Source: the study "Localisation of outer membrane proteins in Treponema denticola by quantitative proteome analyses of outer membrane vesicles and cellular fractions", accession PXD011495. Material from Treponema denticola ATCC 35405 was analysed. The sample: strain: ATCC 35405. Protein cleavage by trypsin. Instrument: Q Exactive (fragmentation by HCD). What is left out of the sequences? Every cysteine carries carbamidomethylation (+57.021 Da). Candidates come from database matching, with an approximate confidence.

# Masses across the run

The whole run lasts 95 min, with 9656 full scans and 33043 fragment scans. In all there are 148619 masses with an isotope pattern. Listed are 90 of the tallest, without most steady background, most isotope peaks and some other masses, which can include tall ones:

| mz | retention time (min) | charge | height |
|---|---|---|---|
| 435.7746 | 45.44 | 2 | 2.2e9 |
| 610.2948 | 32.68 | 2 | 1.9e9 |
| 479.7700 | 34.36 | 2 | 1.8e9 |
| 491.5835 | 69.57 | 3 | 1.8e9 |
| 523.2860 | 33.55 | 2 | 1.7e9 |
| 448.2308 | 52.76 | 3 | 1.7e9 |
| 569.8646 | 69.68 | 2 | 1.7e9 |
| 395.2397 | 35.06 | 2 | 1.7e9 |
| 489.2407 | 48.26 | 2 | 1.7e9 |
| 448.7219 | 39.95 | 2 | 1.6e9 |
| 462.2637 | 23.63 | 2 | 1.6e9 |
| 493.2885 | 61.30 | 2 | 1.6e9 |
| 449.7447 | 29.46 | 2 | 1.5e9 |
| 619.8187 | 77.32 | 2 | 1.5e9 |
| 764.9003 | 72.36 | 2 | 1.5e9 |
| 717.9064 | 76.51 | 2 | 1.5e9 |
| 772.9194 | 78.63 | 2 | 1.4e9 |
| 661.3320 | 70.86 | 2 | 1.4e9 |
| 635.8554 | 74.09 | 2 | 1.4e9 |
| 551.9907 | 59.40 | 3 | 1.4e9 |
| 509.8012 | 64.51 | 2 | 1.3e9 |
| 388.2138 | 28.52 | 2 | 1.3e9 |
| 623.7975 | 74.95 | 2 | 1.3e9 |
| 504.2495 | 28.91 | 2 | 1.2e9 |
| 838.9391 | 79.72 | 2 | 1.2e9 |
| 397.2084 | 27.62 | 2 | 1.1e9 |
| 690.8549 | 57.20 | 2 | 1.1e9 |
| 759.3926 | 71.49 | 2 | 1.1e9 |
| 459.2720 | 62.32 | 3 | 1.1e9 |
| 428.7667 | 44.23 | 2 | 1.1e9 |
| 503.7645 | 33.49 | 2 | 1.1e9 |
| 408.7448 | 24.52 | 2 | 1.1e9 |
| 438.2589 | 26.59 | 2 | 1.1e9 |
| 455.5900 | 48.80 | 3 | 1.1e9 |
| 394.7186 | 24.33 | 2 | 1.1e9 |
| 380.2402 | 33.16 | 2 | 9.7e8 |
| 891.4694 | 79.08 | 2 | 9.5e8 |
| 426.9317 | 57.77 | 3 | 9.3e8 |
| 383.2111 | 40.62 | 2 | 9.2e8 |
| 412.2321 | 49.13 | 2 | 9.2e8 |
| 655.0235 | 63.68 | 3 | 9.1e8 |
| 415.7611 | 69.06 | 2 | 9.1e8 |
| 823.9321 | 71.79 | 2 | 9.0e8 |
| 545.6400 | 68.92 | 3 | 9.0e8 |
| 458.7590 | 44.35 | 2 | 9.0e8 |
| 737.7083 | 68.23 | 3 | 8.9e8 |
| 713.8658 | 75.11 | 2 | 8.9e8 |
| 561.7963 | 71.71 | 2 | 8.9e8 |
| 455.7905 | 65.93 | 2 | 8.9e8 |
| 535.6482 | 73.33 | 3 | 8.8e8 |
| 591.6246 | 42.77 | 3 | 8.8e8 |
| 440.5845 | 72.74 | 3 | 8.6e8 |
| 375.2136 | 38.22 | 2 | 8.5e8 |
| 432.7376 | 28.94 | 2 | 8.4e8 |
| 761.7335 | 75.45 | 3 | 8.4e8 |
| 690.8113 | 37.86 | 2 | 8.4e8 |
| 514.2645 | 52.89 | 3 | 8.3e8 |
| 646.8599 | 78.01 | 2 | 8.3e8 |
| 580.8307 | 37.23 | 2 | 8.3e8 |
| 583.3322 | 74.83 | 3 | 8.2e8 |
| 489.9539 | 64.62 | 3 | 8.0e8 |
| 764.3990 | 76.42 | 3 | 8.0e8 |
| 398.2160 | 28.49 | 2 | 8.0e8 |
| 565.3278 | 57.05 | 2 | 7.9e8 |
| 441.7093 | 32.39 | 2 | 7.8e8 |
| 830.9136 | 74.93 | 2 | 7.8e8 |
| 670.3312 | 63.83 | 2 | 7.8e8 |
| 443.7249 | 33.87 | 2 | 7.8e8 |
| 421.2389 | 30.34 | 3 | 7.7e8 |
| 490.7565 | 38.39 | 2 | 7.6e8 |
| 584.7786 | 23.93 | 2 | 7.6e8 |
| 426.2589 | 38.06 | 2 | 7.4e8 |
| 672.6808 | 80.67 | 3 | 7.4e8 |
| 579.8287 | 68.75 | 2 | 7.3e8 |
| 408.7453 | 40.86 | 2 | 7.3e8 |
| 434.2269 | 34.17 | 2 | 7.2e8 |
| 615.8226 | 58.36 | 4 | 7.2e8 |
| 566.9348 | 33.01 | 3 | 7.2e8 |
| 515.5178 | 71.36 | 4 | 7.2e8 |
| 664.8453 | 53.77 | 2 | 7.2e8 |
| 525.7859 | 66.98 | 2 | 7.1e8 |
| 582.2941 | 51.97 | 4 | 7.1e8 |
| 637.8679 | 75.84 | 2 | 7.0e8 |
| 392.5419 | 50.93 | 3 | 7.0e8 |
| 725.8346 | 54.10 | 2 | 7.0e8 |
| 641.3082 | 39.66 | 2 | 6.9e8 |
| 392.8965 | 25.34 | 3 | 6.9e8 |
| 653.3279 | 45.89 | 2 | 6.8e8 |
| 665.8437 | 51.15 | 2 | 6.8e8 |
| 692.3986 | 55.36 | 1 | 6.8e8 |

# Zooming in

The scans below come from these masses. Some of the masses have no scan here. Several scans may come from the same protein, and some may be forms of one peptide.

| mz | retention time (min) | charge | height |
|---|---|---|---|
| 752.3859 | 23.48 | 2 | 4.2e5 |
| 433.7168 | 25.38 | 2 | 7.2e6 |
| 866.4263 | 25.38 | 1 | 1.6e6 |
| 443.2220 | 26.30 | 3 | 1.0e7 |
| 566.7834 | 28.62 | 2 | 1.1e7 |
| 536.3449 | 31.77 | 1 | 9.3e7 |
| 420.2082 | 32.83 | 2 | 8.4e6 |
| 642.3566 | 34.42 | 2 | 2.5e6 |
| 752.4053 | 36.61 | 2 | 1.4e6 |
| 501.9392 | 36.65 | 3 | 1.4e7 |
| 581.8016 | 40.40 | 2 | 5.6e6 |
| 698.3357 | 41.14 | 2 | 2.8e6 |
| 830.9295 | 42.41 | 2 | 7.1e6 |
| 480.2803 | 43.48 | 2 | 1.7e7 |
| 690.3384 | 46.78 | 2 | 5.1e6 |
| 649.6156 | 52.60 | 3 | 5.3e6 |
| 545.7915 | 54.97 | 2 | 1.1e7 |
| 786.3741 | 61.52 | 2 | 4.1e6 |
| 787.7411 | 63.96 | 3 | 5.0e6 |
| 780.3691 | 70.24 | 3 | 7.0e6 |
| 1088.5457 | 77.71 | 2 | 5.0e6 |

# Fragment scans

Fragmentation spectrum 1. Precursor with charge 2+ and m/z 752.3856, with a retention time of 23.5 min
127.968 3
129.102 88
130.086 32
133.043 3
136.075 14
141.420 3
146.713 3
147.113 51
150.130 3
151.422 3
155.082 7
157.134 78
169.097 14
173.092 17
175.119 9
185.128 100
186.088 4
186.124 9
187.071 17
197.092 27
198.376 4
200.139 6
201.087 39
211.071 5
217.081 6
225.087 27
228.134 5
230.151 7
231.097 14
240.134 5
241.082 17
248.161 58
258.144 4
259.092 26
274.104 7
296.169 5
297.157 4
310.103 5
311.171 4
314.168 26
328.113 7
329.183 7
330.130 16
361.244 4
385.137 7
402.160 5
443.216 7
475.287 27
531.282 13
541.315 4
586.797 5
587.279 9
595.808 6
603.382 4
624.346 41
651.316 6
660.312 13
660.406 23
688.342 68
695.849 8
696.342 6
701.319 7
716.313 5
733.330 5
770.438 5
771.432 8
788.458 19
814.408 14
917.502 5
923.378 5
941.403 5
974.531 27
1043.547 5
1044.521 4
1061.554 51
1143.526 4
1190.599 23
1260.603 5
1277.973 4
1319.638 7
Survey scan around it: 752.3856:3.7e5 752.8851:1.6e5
First choice: LAEESGEQGKNITK (99%)
Peak annotations:
| m/z | ion |
|---|---|
| 129.10 | y(1)-H2O |
| 130.09 | y(1)-NH3 |
| 147.11 | y(1) |
| 157.13 | a(2) |
| 173.09 | internal AE-CO |
| 185.13 | b(2) |
| 186.09 | internal QG |
| 186.12 | internal GK |
| 187.07 | internal GE |
| 200.14 | internal NI-CO |
| 201.09 | internal AE |
| 217.08 | internal ES |
| 228.13 | internal NI |
| 230.15 | y(2)-H2O |
| 231.10 | internal EE-CO |
| 241.08 | internal EE-H2O |
| 248.16 | y(2) |
| 259.09 | internal EE |
| 274.10 | internal ESG |
| 311.17 | internal NIT-H2O |
| 314.17 | b(3) |
| 329.18 | internal NIT |
| 330.13 | internal AEE |
| 361.24 | y(3) |
| 402.16 | internal SGEQ |
| 443.22 | b(4) |
| 475.29 | y(4) |
| 531.28 | y(10)++ |
| 586.80 | y(11)-H2O++ |
| 587.28 | y(11)-NH3++ |
| 595.81 | y(11)++ |
| 603.38 | y(5) |
| 651.32 | y(12)-H2O++ |
| 660.41 | y(6) |
| 695.85 | y(13)++ |
| 716.31 | b(7) |
| 770.44 | y(7)-H2O |
| 771.43 | y(7)-NH3 |
| 788.46 | y(7) |
| 917.50 | y(8) |
| 974.53 | y(9) |
| 1043.55 | y(10)-H2O |
| 1044.52 | y(10)-NH3 |
| 1061.55 | y(10) |
| 1143.53 | b(11) |
| 1190.60 | y(11) |
| 1319.64 | y(12) |

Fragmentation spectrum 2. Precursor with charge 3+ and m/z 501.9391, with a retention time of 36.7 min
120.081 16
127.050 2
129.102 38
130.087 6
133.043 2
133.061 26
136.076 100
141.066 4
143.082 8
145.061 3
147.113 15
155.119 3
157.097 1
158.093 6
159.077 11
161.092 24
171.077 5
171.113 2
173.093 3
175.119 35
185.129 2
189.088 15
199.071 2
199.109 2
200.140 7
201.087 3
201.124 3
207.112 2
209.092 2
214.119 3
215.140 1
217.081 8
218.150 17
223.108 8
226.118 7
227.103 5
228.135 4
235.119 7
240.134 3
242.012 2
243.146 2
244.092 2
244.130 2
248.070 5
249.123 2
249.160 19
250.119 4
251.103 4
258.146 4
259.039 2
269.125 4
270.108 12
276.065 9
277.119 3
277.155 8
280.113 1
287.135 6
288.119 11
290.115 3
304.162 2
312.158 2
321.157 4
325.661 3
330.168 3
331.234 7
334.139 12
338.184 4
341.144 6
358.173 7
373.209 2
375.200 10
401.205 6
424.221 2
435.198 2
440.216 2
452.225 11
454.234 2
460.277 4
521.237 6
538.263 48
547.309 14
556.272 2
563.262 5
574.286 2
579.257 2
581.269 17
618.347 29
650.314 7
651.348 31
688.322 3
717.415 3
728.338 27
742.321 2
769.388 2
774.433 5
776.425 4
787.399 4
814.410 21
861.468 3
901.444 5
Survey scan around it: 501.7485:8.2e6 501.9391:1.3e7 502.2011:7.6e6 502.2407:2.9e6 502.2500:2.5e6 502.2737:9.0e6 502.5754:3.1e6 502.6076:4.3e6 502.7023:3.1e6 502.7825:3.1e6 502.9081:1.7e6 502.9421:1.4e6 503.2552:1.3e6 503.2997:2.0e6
First choice: VNKETASGVASEIAK (90%)
Peak annotations:
| m/z | ion |
|---|---|
| 129.10 | y(1)-H2O |
| 130.09 | y(1)-NH3 |
| 147.11 | y(1) |
| 200.14 | y(2)-H2O |
| 201.12 | y(2)-NH3 |
| 214.12 | b(2) |
| 218.15 | y(2) |
| 331.23 | y(3) |
| 454.23 | b(4)-NH3 |
| 460.28 | y(4) |
| 547.31 | y(5) |
| 618.35 | y(6) |
| 717.42 | y(7) |
| 769.39 | b(8)-H2O |
| 774.43 | y(8) |
| 787.40 | b(8) |
| 861.47 | y(9) |

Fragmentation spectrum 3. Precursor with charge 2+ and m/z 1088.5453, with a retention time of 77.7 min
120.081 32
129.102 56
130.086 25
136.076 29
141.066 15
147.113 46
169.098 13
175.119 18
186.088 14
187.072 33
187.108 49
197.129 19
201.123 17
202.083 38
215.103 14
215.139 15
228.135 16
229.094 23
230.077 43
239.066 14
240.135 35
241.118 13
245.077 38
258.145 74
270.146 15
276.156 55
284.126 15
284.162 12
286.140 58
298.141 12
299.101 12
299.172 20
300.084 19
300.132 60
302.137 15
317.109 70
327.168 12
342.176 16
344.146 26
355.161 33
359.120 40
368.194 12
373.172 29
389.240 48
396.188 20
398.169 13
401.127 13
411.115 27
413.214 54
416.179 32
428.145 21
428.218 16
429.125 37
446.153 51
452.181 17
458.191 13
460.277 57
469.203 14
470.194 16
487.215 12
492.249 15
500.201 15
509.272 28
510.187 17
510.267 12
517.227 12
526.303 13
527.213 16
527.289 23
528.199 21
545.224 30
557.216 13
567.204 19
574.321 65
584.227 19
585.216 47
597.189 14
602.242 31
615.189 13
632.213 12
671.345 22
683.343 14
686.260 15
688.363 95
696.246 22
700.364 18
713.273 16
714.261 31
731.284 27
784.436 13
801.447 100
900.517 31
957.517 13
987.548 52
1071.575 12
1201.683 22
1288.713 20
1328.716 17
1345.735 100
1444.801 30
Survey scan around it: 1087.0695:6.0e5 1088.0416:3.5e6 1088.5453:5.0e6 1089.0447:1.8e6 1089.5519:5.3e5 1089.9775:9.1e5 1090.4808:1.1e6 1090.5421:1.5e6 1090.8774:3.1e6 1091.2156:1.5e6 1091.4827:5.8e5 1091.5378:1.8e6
First choice: ADVSNDEVGSITSVLNNAIEK picked at isotope +1 (99%)
Peak annotations:
| m/z | ion |
|---|---|
| 129.10 | y(1)-H2O |
| 130.09 | y(1)-NH3 |
| 147.11 | y(1) |
| 169.10 | internal VS-H2O |
| 186.09 | internal NA |
| 187.07 | b(2) |
| 187.11 | internal VS |
| 197.13 | internal IT-H2O |
| 201.12 | internal SI |
| 202.08 | internal SN |
| 215.10 | internal DV |
| 215.14 | internal IT |
| 228.14 | internal LN |
| 229.09 | internal NN |
| 230.08 | internal ND |
| 245.08 | internal DE |
| 258.15 | a(3) |
| 276.16 | y(2) |
| 284.13 | internal DVS-H2O |
| 286.14 | b(3) |
| 299.10 | internal SND-H2O |
| 299.17 | internal NAI |
| 300.13 | internal NNA |
| 302.14 | internal DVS |
| 317.11 | internal SND |
| 342.18 | internal LNN |
| 344.15 | internal DEV |
| 355.16 | b(4)-H2O |
| 359.12 | internal NDE |
| 373.17 | b(4) |
| 389.24 | y(3) |
| 413.21 | internal LNNA |
| 416.18 | internal DVSN |
| 428.22 | internal NAIE |
| 446.15 | internal SNDE |
| 458.19 | internal NDEV |
| 460.28 | y(4) |
| 469.20 | b(5)-H2O |
| 487.22 | b(5) |
| 574.32 | y(5) |
| 584.23 | b(6)-H2O |
| 585.22 | b(6)-NH3 |
| 602.24 | b(6) |
| 688.36 | y(6) |
| 713.27 | b(7)-H2O |
| 714.26 | b(7)-NH3 |
| 731.28 | b(7) |
| 801.45 | y(7) |
| 900.52 | y(8) |
| 987.55 | y(9) |
| 1071.58 | y(10)-NH3 |
| 1201.68 | y(11) |
| 1288.71 | y(12) |
| 1328.72 | y(13)-NH3 |
| 1345.74 | y(13) |
| 1444.80 | y(14) |

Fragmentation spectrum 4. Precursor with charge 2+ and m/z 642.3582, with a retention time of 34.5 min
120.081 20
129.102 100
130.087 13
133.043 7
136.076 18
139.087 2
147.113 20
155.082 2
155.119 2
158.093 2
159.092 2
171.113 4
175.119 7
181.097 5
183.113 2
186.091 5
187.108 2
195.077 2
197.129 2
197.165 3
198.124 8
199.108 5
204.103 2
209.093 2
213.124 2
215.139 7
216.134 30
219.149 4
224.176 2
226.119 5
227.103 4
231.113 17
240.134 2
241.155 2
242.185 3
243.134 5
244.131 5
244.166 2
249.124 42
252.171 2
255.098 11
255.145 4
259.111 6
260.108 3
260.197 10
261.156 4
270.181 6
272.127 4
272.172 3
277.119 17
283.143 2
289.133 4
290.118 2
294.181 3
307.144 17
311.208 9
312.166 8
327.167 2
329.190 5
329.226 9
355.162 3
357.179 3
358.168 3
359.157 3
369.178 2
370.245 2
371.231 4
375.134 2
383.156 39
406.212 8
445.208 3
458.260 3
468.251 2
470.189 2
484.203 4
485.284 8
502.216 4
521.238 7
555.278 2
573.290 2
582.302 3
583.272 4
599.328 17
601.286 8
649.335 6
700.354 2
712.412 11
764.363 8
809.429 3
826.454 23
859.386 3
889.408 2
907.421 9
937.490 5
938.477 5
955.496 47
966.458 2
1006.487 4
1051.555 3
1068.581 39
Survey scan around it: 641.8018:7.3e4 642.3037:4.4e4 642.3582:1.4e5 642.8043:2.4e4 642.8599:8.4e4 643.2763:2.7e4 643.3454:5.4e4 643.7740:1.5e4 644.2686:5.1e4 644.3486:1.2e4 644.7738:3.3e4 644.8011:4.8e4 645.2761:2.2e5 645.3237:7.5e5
First choice: SKIENLNGVGPR (99%)
Peak annotations:
| m/z | ion |
|---|---|
| 158.09 | y(1)-NH3 |
| 175.12 | y(1) |
| 198.12 | b(2)-H2O |
| 199.11 | b(2)-NH3 |
| 216.13 | b(2) |
| 255.15 | y(2)-NH3 |
| 272.17 | y(2) |
| 311.21 | b(3)-H2O |
| 312.17 | y(3)-NH3 |
| 329.19 | y(3) |
| 357.18 | internal IEN |
| 371.23 | internal KIE |
| 458.26 | b(4) |
| 485.28 | y(5) |
| 555.28 | b(5)-NH3 |
| 582.30 | y(6)-NH3 |
| 599.33 | y(6) |
| 712.41 | y(7) |
| 809.43 | y(8)-NH3 |
| 826.45 | y(8) |
| 937.49 | y(9)-H2O |
| 955.50 | y(9) |
| 1051.56 | y(10)-NH3 |
| 1068.58 | y(10) |

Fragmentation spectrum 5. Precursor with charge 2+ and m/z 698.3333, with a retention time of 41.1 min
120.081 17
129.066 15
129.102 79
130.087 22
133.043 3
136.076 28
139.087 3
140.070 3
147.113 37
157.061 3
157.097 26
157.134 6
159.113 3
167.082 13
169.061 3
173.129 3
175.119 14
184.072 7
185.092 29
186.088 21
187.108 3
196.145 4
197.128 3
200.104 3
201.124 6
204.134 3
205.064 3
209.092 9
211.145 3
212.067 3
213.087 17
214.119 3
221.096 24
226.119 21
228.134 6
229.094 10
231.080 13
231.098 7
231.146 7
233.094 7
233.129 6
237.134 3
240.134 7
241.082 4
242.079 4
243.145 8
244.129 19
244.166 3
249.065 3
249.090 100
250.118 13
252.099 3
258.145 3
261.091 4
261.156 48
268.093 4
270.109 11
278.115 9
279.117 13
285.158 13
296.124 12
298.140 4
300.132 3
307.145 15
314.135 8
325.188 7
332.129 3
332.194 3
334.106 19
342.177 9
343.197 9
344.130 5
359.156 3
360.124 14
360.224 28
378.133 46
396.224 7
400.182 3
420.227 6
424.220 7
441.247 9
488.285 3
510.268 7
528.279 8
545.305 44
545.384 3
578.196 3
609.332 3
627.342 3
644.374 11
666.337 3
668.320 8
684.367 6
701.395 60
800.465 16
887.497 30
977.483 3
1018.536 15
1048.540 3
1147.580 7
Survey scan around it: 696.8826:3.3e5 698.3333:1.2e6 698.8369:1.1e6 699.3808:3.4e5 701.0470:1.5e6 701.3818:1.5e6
First choice: M(ox)TEMSVGVGQVNK (99%)
Peak annotations:
| m/z | ion |
|---|---|
| 129.10 | y(1)-H2O |
| 130.09 | y(1)-NH3 |
| 147.11 | y(1) |
| 157.10 | internal VG |
| 159.11 | internal SV-CO |
| 185.09 | b(2)-CH4SO |
| 186.09 | internal GQ |
| 187.11 | internal SV |
| 213.09 | internal TE-H2O |
| 214.12 | internal VN |
| 221.10 | a(2) |
| 228.13 | internal QV |
| 231.08 | b(2)-H2O |
| 231.10 | internal TE |
| 233.09 | internal EM-CO |
| 243.15 | y(2)-H2O |
| 244.13 | y(2)-NH3 |
| 249.09 | b(2) |
| 261.09 | internal EM |
| 261.16 | y(2) |
| 285.16 | internal VGQ |
| 314.14 | b(3)-CH4SO |
| 342.18 | internal QVN |
| 343.20 | y(3)-NH3 |
| 360.12 | b(3)-H2O |
| 360.22 | y(3) |
| 378.13 | b(3) |
| 488.29 | y(4) |
| 528.28 | y(5)-NH3 |
| 545.31 | y(5) |
| 578.20 | b(5)-H2O |
| 627.34 | y(6)-NH3 |
| 644.37 | y(6) |
| 666.34 | prec-CH4SO++ |
| 684.37 | y(7)-NH3 |
| 701.40 | y(7) |
| 800.47 | y(8) |
| 887.50 | y(9) |
| 1018.54 | y(10) |
| 1147.58 | y(11) |

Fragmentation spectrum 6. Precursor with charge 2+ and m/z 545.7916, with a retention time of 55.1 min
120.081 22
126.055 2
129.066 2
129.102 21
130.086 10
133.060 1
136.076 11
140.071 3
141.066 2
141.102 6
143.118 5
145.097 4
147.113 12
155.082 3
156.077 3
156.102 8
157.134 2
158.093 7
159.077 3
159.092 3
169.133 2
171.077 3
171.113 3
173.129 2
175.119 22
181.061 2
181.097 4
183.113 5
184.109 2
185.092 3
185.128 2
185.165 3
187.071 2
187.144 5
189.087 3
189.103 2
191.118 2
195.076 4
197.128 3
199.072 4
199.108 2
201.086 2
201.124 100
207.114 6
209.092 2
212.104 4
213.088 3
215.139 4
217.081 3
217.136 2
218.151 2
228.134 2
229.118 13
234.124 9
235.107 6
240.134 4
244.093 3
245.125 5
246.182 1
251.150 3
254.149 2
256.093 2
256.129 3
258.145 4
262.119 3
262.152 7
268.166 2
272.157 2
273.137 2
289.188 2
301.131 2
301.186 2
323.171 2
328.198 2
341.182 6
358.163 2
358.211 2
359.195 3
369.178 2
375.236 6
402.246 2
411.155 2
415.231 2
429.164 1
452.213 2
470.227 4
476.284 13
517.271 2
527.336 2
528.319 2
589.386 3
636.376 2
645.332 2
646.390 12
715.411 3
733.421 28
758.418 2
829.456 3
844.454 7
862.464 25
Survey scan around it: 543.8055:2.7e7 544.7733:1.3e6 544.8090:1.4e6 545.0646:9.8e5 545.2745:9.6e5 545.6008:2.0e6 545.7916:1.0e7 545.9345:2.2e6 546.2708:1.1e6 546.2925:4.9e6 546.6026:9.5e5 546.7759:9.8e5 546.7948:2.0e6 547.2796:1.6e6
First choice: DIESGLTISR (99%)
Peak annotations:
| m/z | ion |
|---|---|
| 143.12 | internal GL-CO |
| 158.09 | y(1)-NH3 |
| 171.11 | internal GL |
| 175.12 | y(1) |
| 187.14 | internal LT-CO |
| 189.09 | internal ES-CO |
| 197.13 | internal LT-H2O |
| 199.07 | internal ES-H2O |
| 201.12 | a(2) |
| 215.14 | internal LT |
| 217.08 | internal ES |
| 229.12 | b(2) |
| 240.13 | internal SGL-H2O |
| 245.13 | y(2)-NH3 |
| 258.15 | internal SGL |
| 262.15 | y(2) |
| 358.16 | b(3) |
| 358.21 | y(3)-NH3 |
| 359.20 | internal SGLT |
| 375.24 | y(3) |
| 476.28 | y(4) |
| 646.39 | y(6) |
| 715.41 | y(7)-H2O |
| 733.42 | y(7) |
| 844.45 | y(8)-H2O |
| 862.46 | y(8) |

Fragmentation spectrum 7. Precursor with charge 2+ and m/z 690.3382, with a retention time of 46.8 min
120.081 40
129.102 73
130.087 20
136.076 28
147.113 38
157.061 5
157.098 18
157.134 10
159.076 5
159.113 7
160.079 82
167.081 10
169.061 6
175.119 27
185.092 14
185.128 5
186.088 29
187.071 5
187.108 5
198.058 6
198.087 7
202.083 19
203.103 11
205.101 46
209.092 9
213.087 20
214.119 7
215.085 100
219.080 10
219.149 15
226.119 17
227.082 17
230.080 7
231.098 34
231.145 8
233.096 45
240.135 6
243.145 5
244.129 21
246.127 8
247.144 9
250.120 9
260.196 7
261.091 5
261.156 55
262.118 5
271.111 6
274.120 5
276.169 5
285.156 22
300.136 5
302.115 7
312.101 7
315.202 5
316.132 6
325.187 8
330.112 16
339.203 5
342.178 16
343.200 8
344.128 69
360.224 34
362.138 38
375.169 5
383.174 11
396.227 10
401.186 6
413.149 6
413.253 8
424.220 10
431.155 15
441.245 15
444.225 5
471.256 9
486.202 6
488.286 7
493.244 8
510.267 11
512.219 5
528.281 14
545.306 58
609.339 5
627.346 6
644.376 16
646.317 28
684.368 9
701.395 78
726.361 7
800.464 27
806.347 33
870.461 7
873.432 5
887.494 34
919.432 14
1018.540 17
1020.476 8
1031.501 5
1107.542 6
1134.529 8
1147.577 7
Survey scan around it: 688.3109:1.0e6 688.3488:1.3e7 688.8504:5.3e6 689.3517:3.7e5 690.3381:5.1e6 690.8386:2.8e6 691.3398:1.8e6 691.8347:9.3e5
Relative to scan 5, the neutral mass is about 15.99 Da lighter. Shared peaks include scan 5's y(4), y(5), y(6), y(7), y(8), y(9), y(10) and y(11). Shifted by that mass: scan 5's b(2) to 233.10, b(3) to 362.14.
First choice: MTEMSVGVGQVNK (99%)
Peak annotations:
| m/z | ion |
|---|---|
| 129.10 | y(1)-H2O |
| 130.09 | y(1)-NH3 |
| 147.11 | y(1) |
| 157.10 | internal VG |
| 159.11 | internal SV-CO |
| 186.09 | internal GQ |
| 187.11 | internal SV |
| 203.10 | internal TE-CO |
| 205.10 | a(2) |
| 213.09 | internal TE-H2O |
| 214.12 | internal VN |
| 215.09 | b(2)-H2O |
| 219.08 | internal MS |
| 231.10 | internal TE |
| 233.10 | b(2) |
| 243.15 | y(2)-H2O |
| 244.13 | y(2)-NH3 |
| 261.09 | internal EM |
| 261.16 | y(2) |
| 285.16 | internal VGQ |
| 342.18 | internal QVN |
| 343.20 | y(3)-NH3 |
| 344.13 | b(3)-H2O |
| 360.22 | y(3) |
| 362.14 | b(3) |
| 375.17 | internal MSVG |
| 471.26 | y(4)-NH3 |
| 488.29 | y(4) |
| 528.28 | y(5)-NH3 |
| 545.31 | y(5) |
| 627.35 | y(6)-NH3 |
| 644.38 | y(6) |
| 684.37 | y(7)-NH3 |
| 701.40 | y(7) |
| 800.46 | y(8) |
| 870.46 | y(9)-NH3 |
| 887.49 | y(9) |
| 1018.54 | y(10) |
| 1147.58 | y(11) |

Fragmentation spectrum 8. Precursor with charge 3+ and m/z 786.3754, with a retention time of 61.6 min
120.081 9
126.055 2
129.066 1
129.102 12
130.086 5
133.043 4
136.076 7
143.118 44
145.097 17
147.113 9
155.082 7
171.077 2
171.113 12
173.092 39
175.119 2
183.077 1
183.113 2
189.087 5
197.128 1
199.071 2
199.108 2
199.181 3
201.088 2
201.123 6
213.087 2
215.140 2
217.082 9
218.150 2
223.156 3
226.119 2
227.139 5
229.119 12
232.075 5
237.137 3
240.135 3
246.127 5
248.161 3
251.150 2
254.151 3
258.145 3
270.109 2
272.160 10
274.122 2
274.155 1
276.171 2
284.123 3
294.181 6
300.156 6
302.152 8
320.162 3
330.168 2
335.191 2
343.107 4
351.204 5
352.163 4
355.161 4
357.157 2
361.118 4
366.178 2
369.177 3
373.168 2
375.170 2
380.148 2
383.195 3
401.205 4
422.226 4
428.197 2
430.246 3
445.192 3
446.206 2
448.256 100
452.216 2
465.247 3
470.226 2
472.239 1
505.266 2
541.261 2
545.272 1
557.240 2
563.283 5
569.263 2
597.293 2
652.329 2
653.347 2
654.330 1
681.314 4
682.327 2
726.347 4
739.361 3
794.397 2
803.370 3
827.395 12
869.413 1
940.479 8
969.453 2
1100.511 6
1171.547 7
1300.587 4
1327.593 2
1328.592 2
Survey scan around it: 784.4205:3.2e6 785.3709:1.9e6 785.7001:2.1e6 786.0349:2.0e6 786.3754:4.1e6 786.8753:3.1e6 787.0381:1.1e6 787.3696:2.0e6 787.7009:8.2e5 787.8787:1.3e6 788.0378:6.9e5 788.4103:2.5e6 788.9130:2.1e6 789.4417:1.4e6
First choice: GISELDVHIDNQTESFM(ox)SSTK picked at isotope +3 (85%)
Peak annotations:
| m/z | ion |
|---|---|
| 120.08 | imm. F |
| 129.10 | y(1)-H2O |
| 130.09 | y(1)-NH3 |
| 143.12 | a(2) |
| 147.11 | y(1) |
| 171.11 | b(2) |
| 240.14 | b(3)-H2O |
| 248.16 | y(2) |
| 258.15 | b(3) |
| 335.19 | y(3) |
| 369.18 | b(4)-H2O |
| 422.23 | y(4) |
| 505.27 | y(5)-CH4SO |
| 569.26 | y(5) |
| 597.29 | b(11)++ |
| 652.33 | y(6)-CH4SO |
| 739.36 | y(7)-CH4SO |
| 803.37 | y(7) |
| 969.45 | y(9)-CH4SO |

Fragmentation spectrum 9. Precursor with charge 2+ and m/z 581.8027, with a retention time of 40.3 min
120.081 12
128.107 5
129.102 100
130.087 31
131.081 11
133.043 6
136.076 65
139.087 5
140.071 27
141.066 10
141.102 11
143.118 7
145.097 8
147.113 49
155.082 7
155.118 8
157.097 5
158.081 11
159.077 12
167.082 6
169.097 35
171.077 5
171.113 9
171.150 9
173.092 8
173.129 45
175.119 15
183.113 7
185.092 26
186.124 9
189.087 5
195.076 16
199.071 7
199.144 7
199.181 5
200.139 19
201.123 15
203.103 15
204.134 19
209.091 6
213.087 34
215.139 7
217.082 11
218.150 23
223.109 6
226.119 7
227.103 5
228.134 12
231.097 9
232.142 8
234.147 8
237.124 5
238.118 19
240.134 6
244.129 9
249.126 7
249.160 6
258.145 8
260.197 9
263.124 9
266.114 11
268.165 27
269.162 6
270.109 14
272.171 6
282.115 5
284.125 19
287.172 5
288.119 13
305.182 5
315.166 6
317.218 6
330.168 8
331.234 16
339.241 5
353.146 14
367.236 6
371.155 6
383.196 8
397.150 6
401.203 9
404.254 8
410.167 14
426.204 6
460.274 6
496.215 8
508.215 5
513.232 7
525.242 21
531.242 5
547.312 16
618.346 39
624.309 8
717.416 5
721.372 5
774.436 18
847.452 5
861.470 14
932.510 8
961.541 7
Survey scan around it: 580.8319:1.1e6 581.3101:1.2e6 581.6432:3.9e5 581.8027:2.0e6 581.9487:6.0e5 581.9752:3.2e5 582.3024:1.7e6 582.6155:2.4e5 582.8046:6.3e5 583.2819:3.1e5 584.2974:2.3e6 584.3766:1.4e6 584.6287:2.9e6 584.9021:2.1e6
Compared with scan 2, this peptide measures about 341.20 Da lighter. The peaks in common include scan 2's y(2), y(3), y(4), y(5), y(6), y(7), y(8) and y(9).
First choice: ETASGVASEIAK (99%)
Peak annotations:
| m/z | ion |
|---|---|
| 129.10 | y(1)-H2O |
| 130.09 | y(1)-NH3 |
| 147.11 | y(1) |
| 200.14 | y(2)-H2O |
| 201.12 | y(2)-NH3 |
| 203.10 | a(2) |
| 213.09 | b(2)-H2O |
| 218.15 | y(2) |
| 226.12 | internal SGV-H2O |
| 228.13 | internal GVA |
| 231.10 | b(2) |
| 240.13 | internal VAS-H2O |
| 244.13 | internal SGV |
| 258.15 | internal VAS |
| 270.11 | internal ASE-H2O |
| 284.13 | b(3)-H2O |
| 288.12 | internal ASE |
| 315.17 | internal ASGV |
| 330.17 | internal SEI |
| 331.23 | y(3) |
| 371.16 | b(4)-H2O |
| 401.20 | internal ASEI |
| 460.27 | y(4) |
| 547.31 | y(5) |
| 618.35 | y(6) |
| 717.42 | y(7) |
| 774.44 | y(8) |
| 861.47 | y(9) |
| 932.51 | y(10) |

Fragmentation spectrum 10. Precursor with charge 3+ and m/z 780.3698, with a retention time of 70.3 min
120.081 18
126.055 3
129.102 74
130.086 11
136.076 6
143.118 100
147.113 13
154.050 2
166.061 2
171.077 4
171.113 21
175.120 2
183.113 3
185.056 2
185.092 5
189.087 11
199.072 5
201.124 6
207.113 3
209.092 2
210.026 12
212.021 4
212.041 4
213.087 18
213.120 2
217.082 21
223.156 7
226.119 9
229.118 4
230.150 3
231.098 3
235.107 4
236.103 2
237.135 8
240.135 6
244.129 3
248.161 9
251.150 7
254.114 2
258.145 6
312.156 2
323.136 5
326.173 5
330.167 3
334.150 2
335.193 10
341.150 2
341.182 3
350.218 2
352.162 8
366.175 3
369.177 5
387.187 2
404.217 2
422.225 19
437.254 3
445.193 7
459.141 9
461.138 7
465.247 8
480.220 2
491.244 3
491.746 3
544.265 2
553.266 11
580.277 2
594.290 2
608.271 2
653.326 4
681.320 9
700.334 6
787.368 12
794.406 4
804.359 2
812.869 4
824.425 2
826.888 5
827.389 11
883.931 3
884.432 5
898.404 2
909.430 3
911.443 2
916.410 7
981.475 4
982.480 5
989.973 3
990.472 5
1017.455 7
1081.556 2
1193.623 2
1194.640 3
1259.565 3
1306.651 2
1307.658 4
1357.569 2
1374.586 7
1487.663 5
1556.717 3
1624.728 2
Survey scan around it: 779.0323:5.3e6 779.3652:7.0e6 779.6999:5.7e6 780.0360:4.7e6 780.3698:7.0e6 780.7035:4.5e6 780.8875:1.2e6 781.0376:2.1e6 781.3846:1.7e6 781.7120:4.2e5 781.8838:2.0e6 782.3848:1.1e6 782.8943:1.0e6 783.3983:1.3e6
First choice: GISELDVHIDNQTESFMSSTK picked at isotope +1 (99%)
Peak annotations:
| m/z | ion |
|---|---|
| 120.08 | imm. F |
| 129.10 | y(1)-H2O |
| 130.09 | y(1)-NH3 |
| 143.12 | a(2) |
| 147.11 | y(1) |
| 171.08 | internal ST-H2O |
| 171.11 | b(2) |
| 183.11 | internal IS-H2O |
| 189.09 | internal ST |
| 199.07 | internal SE-H2O |
| 201.12 | internal IS |
| 207.11 | internal SF-CO |
| 213.09 | internal TE-H2O |
| 217.08 | internal SE |
| 223.16 | internal HI-CO |
| 229.12 | internal LD |
| 230.15 | a(3) |
| 231.10 | internal TE |
| 235.11 | internal SF |
| 237.14 | internal VH |
| 240.14 | b(3)-H2O |
| 248.16 | y(2) |
| 251.15 | internal HI |
| 258.15 | b(3) |
| 312.16 | internal ISE-H2O |
| 330.17 | internal ISE |
| 335.19 | y(3) |
| 350.22 | internal VHI |
| 352.16 | internal DVH |
| 366.18 | internal HID |
| 369.18 | b(4)-H2O |
| 387.19 | b(4) |
| 404.22 | y(4)-H2O |
| 422.23 | y(4) |
| 445.19 | internal SELD |
| 465.25 | internal LDVH |
| 480.22 | internal HIDN |
| 553.27 | y(5) |
| 700.33 | y(6) |
| 787.37 | y(7) |
| 804.36 | y(14)-NH3++ |
| 812.87 | y(14)++ |
| 898.40 | y(8)-H2O |
| 916.41 | y(8) |
| 1017.46 | y(9) |
| 1259.57 | y(11) |
| 1357.57 | y(12)-NH3 |
| 1374.59 | y(12) |
| 1487.66 | y(13) |
| 1624.73 | y(14) |

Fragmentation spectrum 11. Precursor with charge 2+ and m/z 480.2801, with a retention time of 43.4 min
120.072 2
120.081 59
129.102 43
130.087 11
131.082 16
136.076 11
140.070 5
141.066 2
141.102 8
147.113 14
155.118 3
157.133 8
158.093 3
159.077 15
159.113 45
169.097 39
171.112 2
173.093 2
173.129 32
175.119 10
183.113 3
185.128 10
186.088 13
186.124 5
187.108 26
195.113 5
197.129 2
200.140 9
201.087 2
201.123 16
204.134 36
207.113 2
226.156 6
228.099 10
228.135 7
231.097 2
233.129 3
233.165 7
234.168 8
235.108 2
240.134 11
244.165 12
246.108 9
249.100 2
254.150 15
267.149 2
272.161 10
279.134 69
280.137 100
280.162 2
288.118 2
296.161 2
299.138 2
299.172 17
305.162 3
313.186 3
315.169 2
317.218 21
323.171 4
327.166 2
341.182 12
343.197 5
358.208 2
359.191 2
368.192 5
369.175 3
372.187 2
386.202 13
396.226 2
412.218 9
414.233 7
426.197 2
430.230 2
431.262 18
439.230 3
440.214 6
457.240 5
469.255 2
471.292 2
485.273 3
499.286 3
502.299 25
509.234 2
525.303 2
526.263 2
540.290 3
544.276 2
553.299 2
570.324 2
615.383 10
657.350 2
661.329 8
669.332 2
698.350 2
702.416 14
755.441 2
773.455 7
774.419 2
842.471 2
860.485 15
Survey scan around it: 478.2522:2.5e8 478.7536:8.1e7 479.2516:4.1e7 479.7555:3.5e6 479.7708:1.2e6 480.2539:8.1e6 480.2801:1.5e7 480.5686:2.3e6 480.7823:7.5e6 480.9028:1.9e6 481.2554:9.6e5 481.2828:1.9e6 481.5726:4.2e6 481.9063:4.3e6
First choice: VSASLANIGK (99%)
Peak annotations:
| m/z | ion |
|---|---|
| 129.10 | y(1)-H2O |
| 130.09 | y(1)-NH3 |
| 147.11 | y(1) |
| 159.11 | a(2) |
| 169.10 | b(2)-H2O |
| 186.12 | y(2)-H2O |
| 187.11 | b(2) |
| 204.13 | y(2) |
| 228.10 | internal SAS-H2O |
| 240.13 | b(3)-H2O |
| 246.11 | internal SAS |
| 254.15 | internal ASL-H2O |
| 272.16 | internal ASL |
| 299.17 | internal LAN |
| 317.22 | y(3) |
| 327.17 | b(4)-H2O |
| 343.20 | y(7)-NH3++ |
| 359.19 | internal SASL |
| 386.20 | internal SLAN |
| 414.23 | y(4)-NH3 |
| 431.26 | y(4) |
| 485.27 | y(5)-NH3 |
| 502.30 | y(5) |
| 615.38 | y(6) |
| 702.42 | y(7) |
| 755.44 | y(8)-H2O |
| 773.46 | y(8) |
| 842.47 | y(9)-H2O |
| 860.49 | y(9) |

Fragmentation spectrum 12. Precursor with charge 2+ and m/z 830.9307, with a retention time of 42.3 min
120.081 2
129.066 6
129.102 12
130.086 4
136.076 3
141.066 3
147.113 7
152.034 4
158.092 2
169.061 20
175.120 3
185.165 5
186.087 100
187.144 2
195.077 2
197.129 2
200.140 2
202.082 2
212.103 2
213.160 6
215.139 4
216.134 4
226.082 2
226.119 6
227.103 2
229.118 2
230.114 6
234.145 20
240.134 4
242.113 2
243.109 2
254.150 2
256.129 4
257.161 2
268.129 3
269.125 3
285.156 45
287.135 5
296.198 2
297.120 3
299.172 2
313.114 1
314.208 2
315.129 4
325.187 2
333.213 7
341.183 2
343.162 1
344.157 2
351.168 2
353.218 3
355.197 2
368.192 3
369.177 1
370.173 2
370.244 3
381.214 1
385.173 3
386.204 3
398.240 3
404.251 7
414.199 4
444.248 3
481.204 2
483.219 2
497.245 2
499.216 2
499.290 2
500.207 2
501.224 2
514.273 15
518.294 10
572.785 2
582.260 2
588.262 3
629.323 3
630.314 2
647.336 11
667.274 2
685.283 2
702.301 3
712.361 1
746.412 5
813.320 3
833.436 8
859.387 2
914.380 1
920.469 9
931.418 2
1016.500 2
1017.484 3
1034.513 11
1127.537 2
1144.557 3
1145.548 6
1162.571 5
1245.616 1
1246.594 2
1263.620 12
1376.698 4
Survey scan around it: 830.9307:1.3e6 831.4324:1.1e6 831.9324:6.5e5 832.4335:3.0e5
First choice: GQVLTQNSSVENAVSK (99%)
Peak annotations:
| m/z | ion |
|---|---|
| 129.10 | y(1)-H2O |
| 130.09 | y(1)-NH3 |
| 147.11 | y(1) |
| 158.09 | a(2) |
| 169.06 | b(2)-NH3 |
| 185.17 | internal VL-CO |
| 186.09 | b(2) |
| 187.14 | internal LT-CO |
| 197.13 | internal LT-H2O |
| 202.08 | internal NS |
| 212.10 | internal TQ-H2O |
| 213.16 | internal VL |
| 215.14 | internal LT |
| 216.13 | y(2)-H2O |
| 229.12 | internal VE |
| 230.11 | internal TQ |
| 234.15 | y(2) |
| 243.11 | internal QN |
| 257.16 | a(3) |
| 268.13 | b(3)-NH3 |
| 285.16 | b(3) |
| 296.20 | internal VLT-H2O |
| 297.12 | internal ENA-H2O |
| 314.21 | internal VLT |
| 315.13 | internal ENA |
| 333.21 | y(3) |
| 343.16 | internal VEN |
| 344.16 | internal TQN |
| 370.24 | a(4) |
| 381.21 | b(4)-NH3 |
| 398.24 | b(4) |
| 404.25 | y(4) |
| 414.20 | internal VENA |
| 499.29 | b(5) |
| 518.29 | y(5) |
| 572.79 | y(11)-H2O++ |
| 629.32 | y(6)-H2O |
| 630.31 | y(6)-NH3 |
| 647.34 | y(6) |
| 746.41 | y(7) |
| 833.44 | y(8) |
| 920.47 | y(9) |
| 1016.50 | y(10)-H2O |
| 1017.48 | y(10)-NH3 |
| 1034.51 | y(10) |
| 1144.56 | y(11)-H2O |
| 1145.55 | y(11)-NH3 |
| 1162.57 | y(11) |
| 1245.62 | y(12)-H2O |
| 1246.59 | y(12)-NH3 |
| 1263.62 | y(12) |
| 1376.70 | y(13) |

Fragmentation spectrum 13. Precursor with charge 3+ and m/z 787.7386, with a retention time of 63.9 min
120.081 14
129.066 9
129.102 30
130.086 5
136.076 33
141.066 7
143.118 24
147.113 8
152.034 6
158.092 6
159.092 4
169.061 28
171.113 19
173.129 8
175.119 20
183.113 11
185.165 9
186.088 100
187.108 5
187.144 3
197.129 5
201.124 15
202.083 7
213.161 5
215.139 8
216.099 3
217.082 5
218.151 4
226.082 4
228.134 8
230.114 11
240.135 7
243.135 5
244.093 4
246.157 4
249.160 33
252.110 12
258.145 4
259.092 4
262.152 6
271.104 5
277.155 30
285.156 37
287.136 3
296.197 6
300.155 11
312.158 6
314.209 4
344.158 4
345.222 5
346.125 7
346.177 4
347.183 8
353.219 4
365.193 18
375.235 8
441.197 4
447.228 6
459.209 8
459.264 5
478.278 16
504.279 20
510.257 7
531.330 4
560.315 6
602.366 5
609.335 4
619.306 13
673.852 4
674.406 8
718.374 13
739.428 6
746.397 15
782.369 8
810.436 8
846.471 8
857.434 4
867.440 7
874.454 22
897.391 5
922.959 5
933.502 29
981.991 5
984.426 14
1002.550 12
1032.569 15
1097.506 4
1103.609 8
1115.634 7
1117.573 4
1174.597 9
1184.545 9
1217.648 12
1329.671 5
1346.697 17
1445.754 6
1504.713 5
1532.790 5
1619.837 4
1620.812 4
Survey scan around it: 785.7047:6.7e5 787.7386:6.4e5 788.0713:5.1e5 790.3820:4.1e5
First choice: GQVLTQNSSVENAVSKVDEISR picked at isotope +1 (98%)
Peak annotations:
| m/z | ion |
|---|---|
| 158.09 | a(2) |
| 169.06 | b(2)-NH3 |
| 175.12 | y(1) |
| 186.09 | b(2) |
| 240.14 | internal AVS-H2O |
| 258.15 | internal AVS |
| 262.15 | y(2) |
| 285.16 | b(3) |
| 296.20 | internal VLT-H2O |
| 314.21 | internal VLT |
| 344.16 | internal TQN |
| 375.24 | y(3) |
| 504.28 | y(4) |
| 609.34 | y(11)++ |
| 619.31 | y(5) |
| 673.85 | y(12)++ |
| 718.37 | y(6) |
| 846.47 | y(7) |
| 867.44 | y(16)++ |
| 922.96 | y(17)-NH3++ |
| 933.50 | y(8) |
| 981.99 | y(18)++ |
| 1032.57 | y(9) |
| 1103.61 | y(10) |
| 1217.65 | y(11) |
| 1329.67 | y(12)-NH3 |
| 1346.70 | y(12) |
| 1445.75 | y(13) |
| 1532.79 | y(14) |
| 1619.84 | y(15) |

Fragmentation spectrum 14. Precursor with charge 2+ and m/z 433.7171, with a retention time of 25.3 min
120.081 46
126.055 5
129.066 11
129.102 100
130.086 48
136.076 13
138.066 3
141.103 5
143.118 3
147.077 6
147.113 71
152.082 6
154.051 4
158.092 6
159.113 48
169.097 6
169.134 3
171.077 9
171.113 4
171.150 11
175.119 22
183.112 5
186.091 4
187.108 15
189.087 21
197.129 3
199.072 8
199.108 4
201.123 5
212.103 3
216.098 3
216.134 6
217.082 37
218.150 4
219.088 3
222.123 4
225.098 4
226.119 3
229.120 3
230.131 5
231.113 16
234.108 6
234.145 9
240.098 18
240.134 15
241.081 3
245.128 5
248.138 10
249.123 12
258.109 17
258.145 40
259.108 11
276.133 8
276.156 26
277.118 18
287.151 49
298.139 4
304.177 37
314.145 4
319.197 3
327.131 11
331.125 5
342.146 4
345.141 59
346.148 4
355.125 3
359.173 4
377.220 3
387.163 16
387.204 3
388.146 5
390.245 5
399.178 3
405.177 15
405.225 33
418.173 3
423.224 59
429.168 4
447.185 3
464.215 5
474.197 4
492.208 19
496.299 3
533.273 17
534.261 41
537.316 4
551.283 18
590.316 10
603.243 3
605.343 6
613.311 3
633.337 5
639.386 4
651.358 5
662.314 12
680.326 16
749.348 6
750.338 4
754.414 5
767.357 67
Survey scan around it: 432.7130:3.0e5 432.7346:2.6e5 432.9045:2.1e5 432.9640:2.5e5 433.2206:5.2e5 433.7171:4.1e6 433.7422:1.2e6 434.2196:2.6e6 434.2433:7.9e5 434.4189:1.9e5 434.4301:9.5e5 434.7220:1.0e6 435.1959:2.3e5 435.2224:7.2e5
First choice: VSEQFEK (98%)
Peak annotations:
| m/z | ion |
|---|---|
| 120.08 | imm. F |
| 129.10 | y(1)-H2O |
| 130.09 | y(1)-NH3 |
| 147.11 | y(1) |
| 159.11 | a(2) |
| 169.10 | b(2)-H2O |
| 187.11 | b(2) |
| 258.15 | y(2)-H2O |
| 276.16 | y(2) |
| 298.14 | b(3)-H2O |
| 327.13 | internal SEQ-H2O |
| 345.14 | internal SEQ |
| 405.18 | internal EQF |
| 423.22 | y(3) |
| 492.21 | internal SEQF |
| 533.27 | y(4)-H2O |
| 534.26 | y(4)-NH3 |
| 551.28 | y(4) |
| 662.31 | y(5)-H2O |
| 680.33 | y(5) |
| 749.35 | y(6)-H2O |
| 750.34 | y(6)-NH3 |
| 767.36 | y(6) |

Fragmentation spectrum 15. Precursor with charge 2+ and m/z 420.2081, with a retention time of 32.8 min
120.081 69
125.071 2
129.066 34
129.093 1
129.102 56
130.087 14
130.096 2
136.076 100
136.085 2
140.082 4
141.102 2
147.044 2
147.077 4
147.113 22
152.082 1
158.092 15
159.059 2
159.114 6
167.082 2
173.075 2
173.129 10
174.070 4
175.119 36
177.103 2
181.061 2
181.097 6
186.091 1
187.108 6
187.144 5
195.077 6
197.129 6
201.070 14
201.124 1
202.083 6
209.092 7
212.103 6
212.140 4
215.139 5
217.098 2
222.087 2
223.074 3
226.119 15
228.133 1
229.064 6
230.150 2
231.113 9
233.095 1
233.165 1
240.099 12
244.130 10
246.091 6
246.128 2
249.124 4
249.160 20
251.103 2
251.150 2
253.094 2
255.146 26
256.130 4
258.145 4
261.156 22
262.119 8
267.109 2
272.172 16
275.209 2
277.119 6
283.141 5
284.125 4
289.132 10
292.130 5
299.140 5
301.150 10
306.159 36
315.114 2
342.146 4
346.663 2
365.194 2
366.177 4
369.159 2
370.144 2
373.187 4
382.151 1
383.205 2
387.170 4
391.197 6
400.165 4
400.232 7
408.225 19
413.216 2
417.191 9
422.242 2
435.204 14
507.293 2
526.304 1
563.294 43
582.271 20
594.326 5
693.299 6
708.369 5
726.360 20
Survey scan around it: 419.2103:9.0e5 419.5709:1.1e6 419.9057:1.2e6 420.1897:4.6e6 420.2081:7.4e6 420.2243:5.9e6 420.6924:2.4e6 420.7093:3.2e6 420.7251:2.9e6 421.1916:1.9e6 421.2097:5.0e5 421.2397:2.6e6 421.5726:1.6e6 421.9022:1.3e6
First choice: MNSVFNK (99%)
Peak annotations:
| m/z | ion |
|---|---|
| 120.08 | imm. F |
| 129.10 | y(1)-H2O |
| 130.09 | y(1)-NH3 |
| 147.11 | y(1) |
| 229.06 | b(2)-NH3 |
| 244.13 | y(2)-NH3 |
| 246.09 | b(2) |
| 261.16 | y(2) |
| 283.14 | internal NSV-H2O |
| 301.15 | internal NSV |
| 315.11 | b(3)-H2O |
| 391.20 | y(3)-NH3 |
| 408.23 | y(3) |
| 507.29 | y(4) |
| 594.33 | y(5) |
| 693.30 | b(6) |
| 708.37 | y(6) |

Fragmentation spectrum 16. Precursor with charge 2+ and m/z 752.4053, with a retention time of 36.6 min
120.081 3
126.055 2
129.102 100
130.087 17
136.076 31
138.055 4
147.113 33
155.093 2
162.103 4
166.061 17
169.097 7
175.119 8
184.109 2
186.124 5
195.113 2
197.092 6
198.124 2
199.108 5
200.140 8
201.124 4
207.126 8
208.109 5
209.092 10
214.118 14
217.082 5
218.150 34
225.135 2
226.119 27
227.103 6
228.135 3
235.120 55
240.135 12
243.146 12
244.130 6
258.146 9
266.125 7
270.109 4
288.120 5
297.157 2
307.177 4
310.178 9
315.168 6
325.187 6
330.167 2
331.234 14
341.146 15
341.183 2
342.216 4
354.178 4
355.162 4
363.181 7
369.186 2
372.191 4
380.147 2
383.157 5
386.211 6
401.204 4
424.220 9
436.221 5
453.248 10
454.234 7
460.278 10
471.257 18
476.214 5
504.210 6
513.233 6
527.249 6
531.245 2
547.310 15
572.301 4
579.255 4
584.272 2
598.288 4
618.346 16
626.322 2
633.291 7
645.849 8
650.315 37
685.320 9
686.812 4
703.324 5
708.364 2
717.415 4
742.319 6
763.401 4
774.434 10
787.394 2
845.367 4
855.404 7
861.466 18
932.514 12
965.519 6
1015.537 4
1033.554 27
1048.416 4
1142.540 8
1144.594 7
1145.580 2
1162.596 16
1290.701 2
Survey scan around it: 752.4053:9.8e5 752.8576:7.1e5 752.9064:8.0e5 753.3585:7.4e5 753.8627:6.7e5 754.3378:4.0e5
Same neutral mass as scan 2, at another charge and at about the same time. Shared peaks include that scan's y(2), y(3), y(4), y(5), y(6), y(7), y(8) and y(9).
First choice: VNKETASGVASEIAK (99%)
Peak annotations:
| m/z | ion |
|---|---|
| 129.10 | y(1)-H2O |
| 130.09 | y(1)-NH3 |
| 147.11 | y(1) |
| 186.12 | a(2) |
| 197.09 | b(2)-NH3 |
| 200.14 | y(2)-H2O |
| 201.12 | y(2)-NH3 |
| 214.12 | b(2) |
| 218.15 | y(2) |
| 226.12 | internal SGV-H2O |
| 228.14 | internal GVA |
| 240.14 | internal VAS-H2O |
| 244.13 | internal SGV |
| 258.15 | internal VAS |
| 270.11 | internal ASE-H2O |
| 288.12 | internal ASE |
| 315.17 | internal ASGV |
| 325.19 | b(3)-NH3 |
| 330.17 | internal SEI |
| 331.23 | y(3) |
| 342.22 | b(3) |
| 354.18 | internal NKE-H2O |
| 372.19 | internal NKE |
| 401.20 | internal ASEI |
| 453.25 | b(4)-H2O |
| 454.23 | b(4)-NH3 |
| 460.28 | y(4) |
| 471.26 | b(4) |
| 547.31 | y(5) |
| 572.30 | b(5) |
| 618.35 | y(6) |
| 645.85 | y(13)++ |
| 717.42 | y(7) |
| 774.43 | y(8) |
| 787.39 | b(8) |
| 861.47 | y(9) |
| 932.51 | y(10) |
| 1015.54 | y(11)-H2O |
| 1033.55 | y(11) |
| 1144.59 | y(12)-H2O |
| 1145.58 | y(12)-NH3 |
| 1162.60 | y(12) |
| 1290.70 | y(13) |

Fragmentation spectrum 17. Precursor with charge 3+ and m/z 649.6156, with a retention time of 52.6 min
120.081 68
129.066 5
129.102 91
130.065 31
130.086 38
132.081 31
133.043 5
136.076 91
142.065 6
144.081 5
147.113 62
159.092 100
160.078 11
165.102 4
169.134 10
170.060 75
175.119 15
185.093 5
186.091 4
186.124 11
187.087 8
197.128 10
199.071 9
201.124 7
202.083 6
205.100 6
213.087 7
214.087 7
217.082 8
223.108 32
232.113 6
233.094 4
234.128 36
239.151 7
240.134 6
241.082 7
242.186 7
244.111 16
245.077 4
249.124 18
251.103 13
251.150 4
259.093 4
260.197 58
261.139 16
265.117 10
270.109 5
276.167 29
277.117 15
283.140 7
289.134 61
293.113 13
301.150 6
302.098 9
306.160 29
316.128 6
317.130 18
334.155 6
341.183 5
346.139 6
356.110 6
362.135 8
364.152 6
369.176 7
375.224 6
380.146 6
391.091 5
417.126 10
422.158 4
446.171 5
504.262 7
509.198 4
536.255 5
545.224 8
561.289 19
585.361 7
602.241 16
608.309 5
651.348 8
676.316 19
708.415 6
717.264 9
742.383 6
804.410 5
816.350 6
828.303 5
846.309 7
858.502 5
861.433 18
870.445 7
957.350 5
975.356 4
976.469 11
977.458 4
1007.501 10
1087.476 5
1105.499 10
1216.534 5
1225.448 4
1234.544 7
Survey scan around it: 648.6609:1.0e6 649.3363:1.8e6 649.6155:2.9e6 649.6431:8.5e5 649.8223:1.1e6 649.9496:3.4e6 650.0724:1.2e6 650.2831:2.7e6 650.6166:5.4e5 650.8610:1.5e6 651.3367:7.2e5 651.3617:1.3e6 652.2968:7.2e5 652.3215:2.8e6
First choice: WFESYEEDGKDGEDIK (99%)
Peak annotations:
| m/z | ion |
|---|---|
| 120.08 | imm. F |
| 129.10 | y(1)-H2O |
| 130.09 | y(1)-NH3 |
| 136.08 | imm. Y |
| 147.11 | y(1) |
| 159.09 | imm. W |
| 242.19 | y(2)-H2O |
| 260.20 | y(2) |
| 301.15 | internal DGK |
| 302.10 | internal EDG |
| 306.16 | a(2) |
| 334.16 | b(2) |
| 346.14 | internal FES-H2O |
| 362.14 | internal ESY-H2O |
| 364.15 | internal FES |
| 375.22 | y(3) |
| 380.15 | internal ESY |
| 417.13 | internal DGED |
| 422.16 | internal YEE |
| 504.26 | y(4) |
| 561.29 | y(5) |
| 676.32 | y(6) |
| 804.41 | y(7) |
| 861.43 | y(8) |
| 1105.50 | y(10) |
| 1216.53 | y(11)-H2O |
| 1234.54 | y(11) |

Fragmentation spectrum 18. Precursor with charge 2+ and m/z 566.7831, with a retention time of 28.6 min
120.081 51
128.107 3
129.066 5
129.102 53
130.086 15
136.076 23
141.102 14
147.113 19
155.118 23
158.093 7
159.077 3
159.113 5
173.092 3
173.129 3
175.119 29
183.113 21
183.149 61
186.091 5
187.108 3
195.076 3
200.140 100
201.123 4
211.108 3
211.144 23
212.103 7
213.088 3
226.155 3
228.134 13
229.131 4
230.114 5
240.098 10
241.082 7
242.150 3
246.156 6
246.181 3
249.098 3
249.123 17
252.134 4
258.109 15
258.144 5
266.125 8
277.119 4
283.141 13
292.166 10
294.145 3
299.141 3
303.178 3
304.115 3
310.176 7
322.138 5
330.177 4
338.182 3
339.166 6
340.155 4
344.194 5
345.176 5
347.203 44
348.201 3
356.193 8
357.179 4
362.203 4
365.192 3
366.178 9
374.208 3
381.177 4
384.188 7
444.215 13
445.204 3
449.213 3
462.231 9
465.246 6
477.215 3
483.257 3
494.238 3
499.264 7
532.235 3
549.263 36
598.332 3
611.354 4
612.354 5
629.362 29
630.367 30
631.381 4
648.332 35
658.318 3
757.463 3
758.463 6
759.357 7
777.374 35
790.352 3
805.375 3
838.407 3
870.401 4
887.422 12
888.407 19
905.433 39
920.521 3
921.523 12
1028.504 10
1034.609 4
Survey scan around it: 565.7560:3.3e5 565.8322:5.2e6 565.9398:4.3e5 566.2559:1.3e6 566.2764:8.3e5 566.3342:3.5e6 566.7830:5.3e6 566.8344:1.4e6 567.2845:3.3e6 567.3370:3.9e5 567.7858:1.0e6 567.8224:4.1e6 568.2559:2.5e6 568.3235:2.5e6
First choice: NIQEVSDTAR (99%)
Peak annotations:
| m/z | ion |
|---|---|
| 158.09 | y(1)-NH3 |
| 175.12 | y(1) |
| 200.14 | a(2) |
| 211.11 | b(2)-NH3 |
| 228.13 | b(2) |
| 229.13 | y(2)-NH3 |
| 246.16 | y(2) |
| 304.12 | internal SDT |
| 330.18 | y(3)-NH3 |
| 338.18 | b(3)-H2O |
| 339.17 | b(3)-NH3 |
| 347.20 | y(3) |
| 356.19 | b(3) |
| 357.18 | internal QEV |
| 445.20 | y(4)-NH3 |
| 462.23 | y(4) |
| 532.24 | y(5)-NH3 |
| 549.26 | y(5) |
| 648.33 | y(6) |
| 759.36 | y(7)-H2O |
| 777.37 | y(7) |
| 888.41 | y(8)-NH3 |
| 905.43 | y(8) |

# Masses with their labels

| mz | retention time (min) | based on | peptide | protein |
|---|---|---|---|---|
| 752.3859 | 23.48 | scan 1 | LAEESGEQGKNITK | Methyl-accepting chemotaxis protein (Q73NU8) |
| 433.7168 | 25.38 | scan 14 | VSEQFEK | Methyl-accepting chemotaxis protein (Q73NU8) |
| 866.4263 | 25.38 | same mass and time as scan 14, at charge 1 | VSEQFEK | Methyl-accepting chemotaxis protein (Q73NU8) |
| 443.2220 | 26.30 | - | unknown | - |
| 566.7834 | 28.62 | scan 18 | NIQEVSDTAR | Methyl-accepting chemotaxis protein (Q73NU8) |
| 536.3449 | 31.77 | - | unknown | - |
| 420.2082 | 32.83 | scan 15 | MNSVFNK | Methyl-accepting chemotaxis protein (Q73NU8) |
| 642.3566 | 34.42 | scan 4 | SKIENLNGVGPR | Methyl-accepting chemotaxis protein (Q73NU8) |
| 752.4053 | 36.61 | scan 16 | VNKETASGVASEIAK | Methyl-accepting chemotaxis protein (Q73NU8) |
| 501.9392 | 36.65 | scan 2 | VNKETASGVASEIAK | Methyl-accepting chemotaxis protein (Q73NU8) |
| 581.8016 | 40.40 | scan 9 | ETASGVASEIAK | Methyl-accepting chemotaxis protein (Q73NU8) |
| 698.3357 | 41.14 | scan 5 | M(ox)TEMSVGVGQVNK | Methyl-accepting chemotaxis protein (Q73NU8) |
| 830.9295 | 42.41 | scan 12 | GQVLTQNSSVENAVSK | Methyl-accepting chemotaxis protein (Q73NU8) |
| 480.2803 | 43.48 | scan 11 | VSASLANIGK | Methyl-accepting chemotaxis protein (Q73NU8) |
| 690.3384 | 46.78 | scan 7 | MTEMSVGVGQVNK | Methyl-accepting chemotaxis protein (Q73NU8) |
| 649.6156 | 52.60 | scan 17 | WFESYEEDGKDGEDIK | Methyl-accepting chemotaxis protein (Q73NU8) |
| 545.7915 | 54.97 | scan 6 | DIESGLTISR | Methyl-accepting chemotaxis protein (Q73NU8) |
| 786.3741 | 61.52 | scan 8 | GISELDVHIDNQTESFM(ox)SSTK picked at isotope +3 | Methyl-accepting chemotaxis protein (Q73NU8) |
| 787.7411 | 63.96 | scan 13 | GQVLTQNSSVENAVSKVDEISR picked at isotope +1 | Methyl-accepting chemotaxis protein (Q73NU8) |
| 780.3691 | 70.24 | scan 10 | GISELDVHIDNQTESFMSSTK picked at isotope +1 | Methyl-accepting chemotaxis protein (Q73NU8) |
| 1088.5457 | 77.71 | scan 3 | ADVSNDEVGSITSVLNNAIEK picked at isotope +1 | Methyl-accepting chemotaxis protein (Q73NU8) |

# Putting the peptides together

- Scans 1, 2, 3, 4, 5, 6, 7, 8, 9, 10, 11, 12, 13, 14, 15, 16, 17 and 18: 15 peptides of Methyl-accepting chemotaxis protein (TDE_1054, Q73NU8). These scans cover residues 56-65, 76-91, 317-323, 333-363, 398-440, 539-552, 559-577 and 652-689 of its 692 residues.